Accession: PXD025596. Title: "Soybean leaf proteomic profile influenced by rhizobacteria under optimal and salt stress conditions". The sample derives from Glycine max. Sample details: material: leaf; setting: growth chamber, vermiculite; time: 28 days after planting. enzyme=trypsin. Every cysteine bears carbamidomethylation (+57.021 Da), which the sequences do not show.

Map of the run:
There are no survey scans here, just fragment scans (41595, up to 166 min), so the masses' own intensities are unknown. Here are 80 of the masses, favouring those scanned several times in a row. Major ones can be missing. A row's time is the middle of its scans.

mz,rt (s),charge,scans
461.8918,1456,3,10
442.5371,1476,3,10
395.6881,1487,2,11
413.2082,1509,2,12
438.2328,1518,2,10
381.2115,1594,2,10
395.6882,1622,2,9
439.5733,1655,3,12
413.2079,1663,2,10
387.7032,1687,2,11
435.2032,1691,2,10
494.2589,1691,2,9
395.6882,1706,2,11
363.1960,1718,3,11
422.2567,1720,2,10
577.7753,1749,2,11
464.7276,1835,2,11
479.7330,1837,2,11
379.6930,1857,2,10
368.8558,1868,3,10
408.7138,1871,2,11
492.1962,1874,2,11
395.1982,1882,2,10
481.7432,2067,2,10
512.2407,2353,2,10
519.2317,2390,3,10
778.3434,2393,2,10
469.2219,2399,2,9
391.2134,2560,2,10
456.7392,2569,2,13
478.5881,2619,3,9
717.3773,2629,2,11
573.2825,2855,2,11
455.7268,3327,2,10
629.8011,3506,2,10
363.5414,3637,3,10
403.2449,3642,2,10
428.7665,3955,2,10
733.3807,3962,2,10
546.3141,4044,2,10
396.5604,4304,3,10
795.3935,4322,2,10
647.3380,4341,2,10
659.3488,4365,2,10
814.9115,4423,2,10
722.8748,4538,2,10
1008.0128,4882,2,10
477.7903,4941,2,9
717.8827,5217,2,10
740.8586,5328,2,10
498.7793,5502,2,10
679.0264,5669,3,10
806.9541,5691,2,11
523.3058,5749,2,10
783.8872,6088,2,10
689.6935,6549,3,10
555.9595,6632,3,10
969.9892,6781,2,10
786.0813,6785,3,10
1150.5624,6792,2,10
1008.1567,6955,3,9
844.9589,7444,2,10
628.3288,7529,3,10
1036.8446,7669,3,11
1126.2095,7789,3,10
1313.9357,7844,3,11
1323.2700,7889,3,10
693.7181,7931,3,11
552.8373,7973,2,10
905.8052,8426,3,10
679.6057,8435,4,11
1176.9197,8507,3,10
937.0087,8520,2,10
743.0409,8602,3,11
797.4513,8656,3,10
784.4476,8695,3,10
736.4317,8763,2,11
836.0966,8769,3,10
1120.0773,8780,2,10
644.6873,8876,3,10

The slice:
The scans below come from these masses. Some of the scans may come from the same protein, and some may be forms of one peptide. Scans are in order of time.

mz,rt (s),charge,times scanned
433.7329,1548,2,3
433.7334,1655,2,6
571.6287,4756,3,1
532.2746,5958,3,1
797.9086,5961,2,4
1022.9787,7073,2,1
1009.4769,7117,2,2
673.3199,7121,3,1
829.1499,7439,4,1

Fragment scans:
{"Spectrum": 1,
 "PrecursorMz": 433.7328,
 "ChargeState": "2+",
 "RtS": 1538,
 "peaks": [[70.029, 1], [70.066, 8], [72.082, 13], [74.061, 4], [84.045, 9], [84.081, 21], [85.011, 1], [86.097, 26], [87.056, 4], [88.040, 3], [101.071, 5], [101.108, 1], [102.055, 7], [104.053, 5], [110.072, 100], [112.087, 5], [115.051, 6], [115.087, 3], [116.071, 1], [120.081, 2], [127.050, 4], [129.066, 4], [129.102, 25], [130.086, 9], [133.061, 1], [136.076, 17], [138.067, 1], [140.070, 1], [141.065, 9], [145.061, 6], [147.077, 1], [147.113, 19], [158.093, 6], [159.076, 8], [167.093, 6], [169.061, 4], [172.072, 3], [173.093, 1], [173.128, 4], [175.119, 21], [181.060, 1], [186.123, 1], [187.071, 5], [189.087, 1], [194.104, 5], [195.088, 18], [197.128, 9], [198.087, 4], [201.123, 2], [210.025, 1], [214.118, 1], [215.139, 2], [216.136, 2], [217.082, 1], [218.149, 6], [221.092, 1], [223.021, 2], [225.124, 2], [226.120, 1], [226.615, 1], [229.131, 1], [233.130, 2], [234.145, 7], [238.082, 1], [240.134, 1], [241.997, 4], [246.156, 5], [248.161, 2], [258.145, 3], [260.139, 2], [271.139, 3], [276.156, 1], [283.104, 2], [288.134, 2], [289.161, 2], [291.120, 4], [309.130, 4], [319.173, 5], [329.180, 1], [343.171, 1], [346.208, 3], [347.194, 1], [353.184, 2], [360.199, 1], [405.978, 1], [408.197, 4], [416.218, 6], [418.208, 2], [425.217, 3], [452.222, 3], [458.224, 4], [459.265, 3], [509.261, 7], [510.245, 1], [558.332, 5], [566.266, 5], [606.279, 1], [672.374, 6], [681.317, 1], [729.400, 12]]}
Putative peptide: HGNVVNAR
How sure: very strong, 99%
Not ruled out: none close
Source protein: RRM domain-containing protein (LOC100810381, I1JXD7)
Peaks accounted for: 72.082 = imm V; 87.056 = imm N; 110.072 = imm H; 112.087 = imm R-NH3; 158.093 = y1-NH3; 167.093 = a2; 175.119 = y1; 195.088 = b2; 229.131 = y2-NH3; 246.156 = y2; 271.139 = int(GNV); 291.120 = b3-H2O; 309.130 = b3; 343.171 = y3-NH3; 360.199 = y3; 408.197 = b4; 425.217 = p-NH3 2+; 459.265 = y4; 558.332 = y5; 672.374 = y6; 729.400 = y7

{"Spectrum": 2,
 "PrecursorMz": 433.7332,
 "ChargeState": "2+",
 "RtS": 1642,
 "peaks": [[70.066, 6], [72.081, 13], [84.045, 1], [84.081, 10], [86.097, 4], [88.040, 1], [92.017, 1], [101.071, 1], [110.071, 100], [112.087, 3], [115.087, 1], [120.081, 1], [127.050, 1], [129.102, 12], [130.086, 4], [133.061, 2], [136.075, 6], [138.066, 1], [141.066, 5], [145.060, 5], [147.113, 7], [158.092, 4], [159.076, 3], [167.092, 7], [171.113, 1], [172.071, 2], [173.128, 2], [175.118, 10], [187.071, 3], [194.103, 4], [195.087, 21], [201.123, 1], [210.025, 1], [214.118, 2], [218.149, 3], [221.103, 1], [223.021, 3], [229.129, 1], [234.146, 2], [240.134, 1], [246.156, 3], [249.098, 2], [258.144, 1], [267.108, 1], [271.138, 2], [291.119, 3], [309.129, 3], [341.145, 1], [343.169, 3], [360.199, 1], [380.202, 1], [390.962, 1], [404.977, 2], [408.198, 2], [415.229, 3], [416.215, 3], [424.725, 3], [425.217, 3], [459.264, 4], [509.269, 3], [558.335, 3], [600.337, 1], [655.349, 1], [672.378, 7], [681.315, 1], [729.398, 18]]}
The same precursor as scan 1, but 2 min later. Shared peaks include scan 1's b4, y1, y2, y3, y4, y5, y6 and y7.
Putative peptide: HGNVVNAR
How sure: very strong, 99%
Not ruled out: none close
Source protein: RRM domain-containing protein (LOC100810381, I1JXD7)
Peaks accounted for: 72.081 = imm V; 110.071 = imm H; 112.087 = imm R-NH3; 158.092 = y1-NH3; 167.092 = a2; 172.071 = int(GN); 175.118 = y1; 195.087 = b2; 214.118 = int(NV); 229.129 = y2-NH3; 246.156 = y2; 271.138 = int(GNV); 291.119 = b3-H2O; 309.129 = b3; 343.169 = y3-NH3; 360.199 = y3; 380.202 = a4; 408.198 = b4; 424.725 = p-H2O 2+; 425.217 = p-NH3 2+; 459.264 = y4; 558.335 = y5; 655.349 = y6-NH3; 672.378 = y6; 729.398 = y7

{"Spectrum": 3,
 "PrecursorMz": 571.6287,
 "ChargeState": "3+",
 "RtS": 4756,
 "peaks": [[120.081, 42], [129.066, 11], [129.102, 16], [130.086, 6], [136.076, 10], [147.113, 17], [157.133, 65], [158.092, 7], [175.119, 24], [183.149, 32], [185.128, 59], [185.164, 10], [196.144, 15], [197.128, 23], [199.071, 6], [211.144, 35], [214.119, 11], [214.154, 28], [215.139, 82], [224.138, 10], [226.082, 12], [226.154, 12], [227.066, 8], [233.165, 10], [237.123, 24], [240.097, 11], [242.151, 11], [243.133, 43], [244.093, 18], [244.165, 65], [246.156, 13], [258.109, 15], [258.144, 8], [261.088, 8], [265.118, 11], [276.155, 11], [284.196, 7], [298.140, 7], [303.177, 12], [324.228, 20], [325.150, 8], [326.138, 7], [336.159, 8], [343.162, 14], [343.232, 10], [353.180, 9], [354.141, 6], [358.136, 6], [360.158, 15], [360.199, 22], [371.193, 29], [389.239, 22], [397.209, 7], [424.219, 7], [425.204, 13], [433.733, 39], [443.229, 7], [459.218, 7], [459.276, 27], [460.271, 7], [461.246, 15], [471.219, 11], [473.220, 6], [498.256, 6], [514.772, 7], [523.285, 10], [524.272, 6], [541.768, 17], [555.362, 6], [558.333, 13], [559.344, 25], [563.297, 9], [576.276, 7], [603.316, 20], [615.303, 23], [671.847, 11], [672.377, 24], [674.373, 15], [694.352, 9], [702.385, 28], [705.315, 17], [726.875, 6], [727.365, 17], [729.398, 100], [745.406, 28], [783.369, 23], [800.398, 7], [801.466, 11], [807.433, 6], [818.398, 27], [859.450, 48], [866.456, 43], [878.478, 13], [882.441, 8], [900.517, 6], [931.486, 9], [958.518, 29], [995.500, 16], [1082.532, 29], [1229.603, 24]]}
Relative to scan 2, this peptide measures about 846.41 Da heavier. The peaks in common include that scan's y1, y2, y3, y5, y6 and y7.
Putative peptide: LEQIFSEHGNVVNAR
How sure: very strong, 99%
Not ruled out: none close
Source protein: RRM domain-containing protein (LOC100810381, I1JXD7)
Peaks accounted for: 120.081 = imm F; 158.092 = y1-NH3; 175.119 = y1; 215.139 = a2; 243.133 = b2; 246.156 = y2; 353.180 = b3-H2O; 354.141 = int(SEH); 360.199 = y3; 371.193 = b3; 433.733 = y8 2+; 498.256 = y9 2+; 541.768 = y10 2+; 558.333 = y5; 615.303 = y11 2+; 671.847 = y12 2+; 672.377 = y6; 726.875 = y13-H2O 2+; 727.365 = y13-NH3 2+; 729.398 = y7; 800.398 = y14 2+; 866.456 = y8; 995.500 = y9; 1082.532 = y10; 1229.603 = y11
Likely also present: ALVNADGIIEK, charge 2, m/z 571.82; its peaks: 147.113 = y1; 185.128 = b2; 276.155 = y2; 284.196 = b3; 389.239 = y3; 559.344 = y5; 674.373 = y6; 745.406 = y7; 859.450 = y8; 958.518 = y9

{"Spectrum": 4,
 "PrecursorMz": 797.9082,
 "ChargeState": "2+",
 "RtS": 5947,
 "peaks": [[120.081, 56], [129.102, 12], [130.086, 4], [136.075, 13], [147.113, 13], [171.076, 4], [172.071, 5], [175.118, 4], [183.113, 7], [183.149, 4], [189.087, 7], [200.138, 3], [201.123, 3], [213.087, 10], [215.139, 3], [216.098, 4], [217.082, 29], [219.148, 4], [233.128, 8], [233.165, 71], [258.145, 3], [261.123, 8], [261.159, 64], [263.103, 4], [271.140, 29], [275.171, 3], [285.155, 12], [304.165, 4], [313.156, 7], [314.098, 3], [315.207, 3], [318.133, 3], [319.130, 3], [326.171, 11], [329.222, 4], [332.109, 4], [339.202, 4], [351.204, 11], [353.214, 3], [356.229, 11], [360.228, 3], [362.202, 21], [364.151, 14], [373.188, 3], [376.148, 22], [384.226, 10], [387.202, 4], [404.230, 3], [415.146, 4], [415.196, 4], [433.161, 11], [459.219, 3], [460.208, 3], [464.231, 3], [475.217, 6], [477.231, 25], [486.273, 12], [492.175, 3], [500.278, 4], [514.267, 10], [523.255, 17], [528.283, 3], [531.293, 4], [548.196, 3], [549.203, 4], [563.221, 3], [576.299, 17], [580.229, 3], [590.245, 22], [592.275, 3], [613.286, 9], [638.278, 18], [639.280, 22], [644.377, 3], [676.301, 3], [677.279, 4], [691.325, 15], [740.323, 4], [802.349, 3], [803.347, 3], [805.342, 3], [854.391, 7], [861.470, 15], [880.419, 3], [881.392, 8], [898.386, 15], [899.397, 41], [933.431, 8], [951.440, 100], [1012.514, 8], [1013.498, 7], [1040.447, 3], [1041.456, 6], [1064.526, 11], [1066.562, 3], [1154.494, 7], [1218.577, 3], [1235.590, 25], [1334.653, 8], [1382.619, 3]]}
Putative peptide: LFVGNLPYDVDSQK
How sure: very strong, 99%
Not ruled out: none close
Source protein: RRM domain-containing protein (LOC100810381, I1JXD7)
Peaks accounted for: 120.081 = imm F; 129.102 = y1-H2O; 130.086 = y1-NH3; 136.075 = imm Y; 147.113 = y1; 172.071 = int(GN); 216.098 = int(SQ); 233.128 = int(PY-CO); 233.165 = a2; 258.145 = y2-NH3; 261.123 = int(PY); 261.159 = b2; 271.140 = int(VGN); 275.171 = y2; 285.155 = int(GNL); 304.165 = int(FVG); 360.228 = b3; 362.202 = y3; 376.148 = int(PYD); 384.226 = int(VGNL); 459.219 = y4-H2O; 460.208 = y4-NH3; 475.217 = int(PYDV); 477.231 = y4; 514.267 = b5-NH3; 531.293 = b5; 576.299 = y5; 590.245 = int(PYDVD); 644.377 = b6; 677.279 = int(PYDVDS); 691.325 = y6; 854.391 = y7; 933.431 = y8-H2O; 951.440 = y8; 1064.526 = y9; 1235.590 = y11; 1334.653 = y12

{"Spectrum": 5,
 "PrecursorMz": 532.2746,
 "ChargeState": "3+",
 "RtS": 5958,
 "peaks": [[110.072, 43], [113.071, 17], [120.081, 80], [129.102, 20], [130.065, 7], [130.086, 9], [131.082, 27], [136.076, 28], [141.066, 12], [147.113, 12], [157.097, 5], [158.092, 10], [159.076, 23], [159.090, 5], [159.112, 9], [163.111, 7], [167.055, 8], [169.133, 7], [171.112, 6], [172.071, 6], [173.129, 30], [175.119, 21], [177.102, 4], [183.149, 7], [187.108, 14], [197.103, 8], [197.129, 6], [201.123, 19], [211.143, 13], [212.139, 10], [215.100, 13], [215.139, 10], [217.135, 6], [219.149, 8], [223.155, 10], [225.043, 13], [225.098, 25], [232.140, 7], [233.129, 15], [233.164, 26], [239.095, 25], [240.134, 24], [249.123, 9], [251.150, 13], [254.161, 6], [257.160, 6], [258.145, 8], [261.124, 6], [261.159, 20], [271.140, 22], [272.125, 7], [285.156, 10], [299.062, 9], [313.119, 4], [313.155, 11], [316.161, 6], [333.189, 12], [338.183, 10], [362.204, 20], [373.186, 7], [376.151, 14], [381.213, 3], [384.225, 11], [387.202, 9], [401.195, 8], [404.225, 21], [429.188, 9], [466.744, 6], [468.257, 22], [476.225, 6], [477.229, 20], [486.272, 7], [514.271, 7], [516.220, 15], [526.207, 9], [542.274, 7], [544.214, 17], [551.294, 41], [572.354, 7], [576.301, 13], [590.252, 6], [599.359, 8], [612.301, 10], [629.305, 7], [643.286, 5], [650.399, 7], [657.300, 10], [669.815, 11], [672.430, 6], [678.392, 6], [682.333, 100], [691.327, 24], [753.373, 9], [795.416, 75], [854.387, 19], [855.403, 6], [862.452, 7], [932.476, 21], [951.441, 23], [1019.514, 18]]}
Same neutral mass as scan 4, at another charge and at about the same time. Recurring here: scan 4's b2, y1, y3, y4, y5, y6, y7 and y8.
Putative peptide: LFVGNLPYDVDSQK
How sure: very strong, 99%
Not ruled out: none close
Source protein: RRM domain-containing protein (LOC100810381, I1JXD7)
Peaks accounted for: 120.081 = imm F; 129.102 = y1-H2O; 130.086 = y1-NH3; 136.076 = imm Y; 147.113 = y1; 233.164 = a2; 257.160 = y2-H2O; 258.145 = y2-NH3; 261.159 = b2; 271.140 = int(VGN); 285.156 = int(GNL); 362.204 = y3; 376.151 = int(PYD); 384.225 = int(VGNL); 476.225 = y8 2+; 477.229 = y4; 514.271 = b5-NH3; 576.301 = y5; 691.327 = y6; 854.387 = y7; 951.441 = y8; 1019.514 = b9
Likely also present: GTVDGFSHIMFATGR, charge 3, m/z 532.59; its peaks: 159.076 = b2; 175.119 = y1; 232.140 = y2; 333.189 = y3; 404.225 = y4; 551.294 = y5; 682.333 = y6; 795.416 = y7; 932.476 = y8

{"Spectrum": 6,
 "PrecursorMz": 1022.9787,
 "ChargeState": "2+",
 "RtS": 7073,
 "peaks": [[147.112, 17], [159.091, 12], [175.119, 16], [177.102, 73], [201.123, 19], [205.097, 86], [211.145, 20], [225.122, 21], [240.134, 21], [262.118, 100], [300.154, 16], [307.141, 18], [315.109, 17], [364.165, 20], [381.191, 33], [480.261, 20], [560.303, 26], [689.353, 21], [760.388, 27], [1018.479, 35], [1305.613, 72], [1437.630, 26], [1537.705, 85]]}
Putative peptide: GFGFVTMSTVEEAENAVEK
How sure: very strong, 99%
Not ruled out: none close
Source protein: RRM domain-containing protein (LOC100810381, I1JXD7)
Peaks accounted for: 147.112 = y1; 177.102 = a2; 201.123 = int(VT); 205.097 = b2; 262.118 = b3; 300.154 = int(AVE); 560.303 = y5; 689.353 = y6; 760.388 = y7; 1305.613 = y12; 1537.705 = y14

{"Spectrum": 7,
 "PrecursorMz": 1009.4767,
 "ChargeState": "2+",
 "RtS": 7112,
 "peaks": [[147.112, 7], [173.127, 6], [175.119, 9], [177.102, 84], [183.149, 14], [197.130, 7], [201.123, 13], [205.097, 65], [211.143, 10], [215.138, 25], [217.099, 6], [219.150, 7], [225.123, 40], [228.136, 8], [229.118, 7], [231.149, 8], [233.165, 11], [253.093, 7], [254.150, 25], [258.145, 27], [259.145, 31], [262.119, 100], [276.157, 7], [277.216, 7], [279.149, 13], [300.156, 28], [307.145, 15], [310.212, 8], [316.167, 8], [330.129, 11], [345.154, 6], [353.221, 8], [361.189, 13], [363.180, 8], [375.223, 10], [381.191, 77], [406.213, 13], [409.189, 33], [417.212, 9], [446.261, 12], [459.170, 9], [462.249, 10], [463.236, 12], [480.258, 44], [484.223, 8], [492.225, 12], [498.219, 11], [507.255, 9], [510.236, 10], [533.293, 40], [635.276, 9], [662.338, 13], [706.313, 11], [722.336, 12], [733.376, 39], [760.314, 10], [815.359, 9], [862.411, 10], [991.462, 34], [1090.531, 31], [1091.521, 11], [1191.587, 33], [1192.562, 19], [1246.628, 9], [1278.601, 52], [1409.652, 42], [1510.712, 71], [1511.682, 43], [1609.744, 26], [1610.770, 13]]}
Putative peptide: GFGFVTMSTVEEAESAVEK
How sure: very strong, 99%
Not ruled out: none close
Source protein: a variant or close relative of RRM domain-containing protein (LOC100810381, I1JXD7)
Peaks accounted for: 147.112 = y1; 173.127 = int(VT-CO); 177.102 = a2; 201.123 = int(VT); 205.097 = b2; 229.118 = int(VE); 258.145 = y2-H2O; 262.119 = b3; 276.157 = y2; 330.129 = int(EEA); 375.223 = y3; 381.191 = a4; 409.189 = b4; 446.261 = y4; 459.170 = int(EEAE); 533.293 = y5; 662.338 = y6; 722.336 = b7-H2O; 733.376 = y7; 862.411 = y8; 991.462 = y9; 1090.531 = y10; 1191.587 = y11; 1278.601 = y12; 1409.652 = y13; 1510.712 = y14; 1609.744 = y15
Likely also present: ELGVPIVMHDYLTGGFTANTSLAHYCR, charge 3, m/z 1008.15; its peaks: 175.119 = y1; 300.156 = b3; 635.276 = y4; 706.313 = y5; 1192.562 = y10

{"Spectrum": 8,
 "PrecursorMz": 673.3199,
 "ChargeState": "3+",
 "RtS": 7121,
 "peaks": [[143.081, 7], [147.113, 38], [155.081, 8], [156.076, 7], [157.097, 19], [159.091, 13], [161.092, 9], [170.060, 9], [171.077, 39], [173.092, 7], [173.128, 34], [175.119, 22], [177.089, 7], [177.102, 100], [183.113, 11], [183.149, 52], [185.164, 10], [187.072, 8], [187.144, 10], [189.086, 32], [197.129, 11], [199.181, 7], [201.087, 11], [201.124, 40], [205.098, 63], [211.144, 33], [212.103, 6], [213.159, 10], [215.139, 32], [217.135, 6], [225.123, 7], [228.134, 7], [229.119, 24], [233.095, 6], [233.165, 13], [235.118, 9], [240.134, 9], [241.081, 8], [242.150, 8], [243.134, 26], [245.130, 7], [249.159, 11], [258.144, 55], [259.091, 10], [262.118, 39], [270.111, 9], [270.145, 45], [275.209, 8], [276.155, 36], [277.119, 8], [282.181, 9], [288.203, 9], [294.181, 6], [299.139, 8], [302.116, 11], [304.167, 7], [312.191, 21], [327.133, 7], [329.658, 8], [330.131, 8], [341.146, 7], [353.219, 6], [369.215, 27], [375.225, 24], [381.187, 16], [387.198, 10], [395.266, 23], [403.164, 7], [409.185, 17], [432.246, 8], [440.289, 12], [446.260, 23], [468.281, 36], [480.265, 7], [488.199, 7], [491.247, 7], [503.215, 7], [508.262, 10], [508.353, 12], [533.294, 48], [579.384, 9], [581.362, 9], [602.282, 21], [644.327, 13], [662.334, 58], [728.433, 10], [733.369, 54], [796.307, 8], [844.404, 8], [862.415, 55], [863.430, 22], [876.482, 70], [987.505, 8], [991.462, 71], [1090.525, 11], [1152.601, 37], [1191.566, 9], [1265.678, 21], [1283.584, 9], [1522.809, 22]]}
Same neutral mass as scan 7, in a different charge state and at about the same time. Shared peaks include scan 7's y4, y5, y6, y7, y8, y9, y10 and y11.
Putative peptide: GFGFVTMSTVEEAESAVEK
How sure: very strong, 99%
Not ruled out: none close
Source protein: a variant or close relative of RRM domain-containing protein (LOC100810381, I1JXD7)
Peaks accounted for: 147.113 = y1; 177.102 = a2; 205.098 = b2; 258.144 = y2-H2O; 262.118 = b3; 276.155 = y2; 304.167 = int(GFV); 330.131 = int(EEA); 375.225 = y3; 409.185 = b4; 446.260 = y4; 508.262 = b5; 533.294 = y5; 644.327 = y6-H2O; 662.334 = y6; 733.369 = y7; 844.404 = y8-H2O; 862.415 = y8; 991.462 = y9; 1090.525 = y10; 1191.566 = y11

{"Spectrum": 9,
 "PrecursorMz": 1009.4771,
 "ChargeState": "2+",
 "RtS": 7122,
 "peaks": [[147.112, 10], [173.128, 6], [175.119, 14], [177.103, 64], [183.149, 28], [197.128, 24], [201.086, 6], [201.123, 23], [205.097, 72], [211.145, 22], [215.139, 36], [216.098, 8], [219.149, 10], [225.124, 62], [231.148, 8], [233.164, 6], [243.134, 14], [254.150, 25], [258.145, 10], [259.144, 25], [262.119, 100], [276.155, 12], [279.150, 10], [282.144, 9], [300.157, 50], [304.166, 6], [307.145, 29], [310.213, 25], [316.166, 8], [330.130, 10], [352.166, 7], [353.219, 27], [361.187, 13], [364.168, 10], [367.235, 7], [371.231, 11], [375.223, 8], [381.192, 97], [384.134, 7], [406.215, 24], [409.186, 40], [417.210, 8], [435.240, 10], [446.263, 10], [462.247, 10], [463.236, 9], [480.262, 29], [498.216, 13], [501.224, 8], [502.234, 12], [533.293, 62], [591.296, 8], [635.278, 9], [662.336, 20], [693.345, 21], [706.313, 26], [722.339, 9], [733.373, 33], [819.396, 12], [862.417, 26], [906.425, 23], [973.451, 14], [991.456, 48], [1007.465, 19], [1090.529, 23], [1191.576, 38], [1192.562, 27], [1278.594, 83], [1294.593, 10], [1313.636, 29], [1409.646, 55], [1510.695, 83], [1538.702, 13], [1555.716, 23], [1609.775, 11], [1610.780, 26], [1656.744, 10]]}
Same precursor as scan 7 and at about the same time. Recurring here: scan 7's y8, y9, y10, y11, y12, y13, y14 and y15.
Putative peptide: GFGFVTMSTVEEAESAVEK
How sure: very strong, 99%
Not ruled out: none close
Source protein: a variant or close relative of RRM domain-containing protein (LOC100810381, I1JXD7)
Peaks accounted for: 147.112 = y1; 173.128 = int(VT-CO); 177.103 = a2; 201.086 = int(EA); 201.123 = int(VT); 205.097 = b2; 258.145 = y2-H2O; 262.119 = b3; 276.155 = y2; 304.166 = int(GFV); 330.130 = int(EEA); 352.166 = int(FGF); 375.223 = y3; 381.192 = a4; 409.186 = b4; 446.263 = y4; 533.293 = y5; 591.296 = b6-H2O; 662.336 = y6; 722.339 = b7-H2O; 733.373 = y7; 862.417 = y8; 973.451 = y9-H2O; 991.456 = y9; 1090.529 = y10; 1191.576 = y11; 1278.594 = y12; 1409.646 = y13; 1510.695 = y14; 1609.775 = y15
Likely also present: ELGVPIVMHDYLTGGFTANTSLAHYCR, charge 3, m/z 1008.15; its peaks: 175.119 = y1; 243.134 = b2; 300.157 = b3; 498.216 = y3; 706.313 = y5; 819.396 = y6; 906.425 = y7

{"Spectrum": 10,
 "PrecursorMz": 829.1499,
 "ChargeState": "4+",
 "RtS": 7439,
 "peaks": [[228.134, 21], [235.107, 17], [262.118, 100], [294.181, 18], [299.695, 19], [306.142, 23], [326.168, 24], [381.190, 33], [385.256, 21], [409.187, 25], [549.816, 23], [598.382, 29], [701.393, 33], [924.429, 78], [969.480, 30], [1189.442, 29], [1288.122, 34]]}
Putative peptide: GFGFVTMSDETEMKDAVAALDGQSLDGRPIR
How sure: weak, 60%
Not ruled out: none of these, weak, 40%
Source protein: RRM domain-containing protein (LOC100810381, I1JXD7), if the peptide is right
Peaks accounted for: 262.118 = b3; 299.695 = y5 2+; 381.190 = a4; 385.256 = y3; 409.187 = b4; 598.382 = y5

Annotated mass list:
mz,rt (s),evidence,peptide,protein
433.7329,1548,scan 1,HGNVVNAR,RRM domain-containing protein (I1JXD7)
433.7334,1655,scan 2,HGNVVNAR,RRM domain-containing protein (I1JXD7)
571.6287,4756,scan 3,LEQIFSEHGNVVNAR,RRM domain-containing protein (I1JXD7)
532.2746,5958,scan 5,LFVGNLPYDVDSQK,RRM domain-containing protein (I1JXD7)
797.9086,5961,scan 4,LFVGNLPYDVDSQK,RRM domain-containing protein (I1JXD7)
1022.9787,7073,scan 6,GFGFVTMSTVEEAENAVEK,RRM domain-containing protein (I1JXD7)
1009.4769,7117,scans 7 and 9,GFGFVTMSTVEEAESAVEK,a variant or close relative of RRM domain-containing protein (I1JXD7)
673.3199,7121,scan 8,GFGFVTMSTVEEAESAVEK,a variant or close relative of RRM domain-containing protein (I1JXD7)
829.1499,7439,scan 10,GFGFVTMSDETEMKDAVAALDGQSLDGRPIR (uncertain),"RRM domain-containing protein (I1JXD7), if the peptide is right"

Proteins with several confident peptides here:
- Scans 1, 2, 3, 4, 5, 6, 7, 8 and 9: 5 peptides of RRM domain-containing protein (LOC100810381, I1JXD7) or of its close relatives. Scan 10 may belong here too.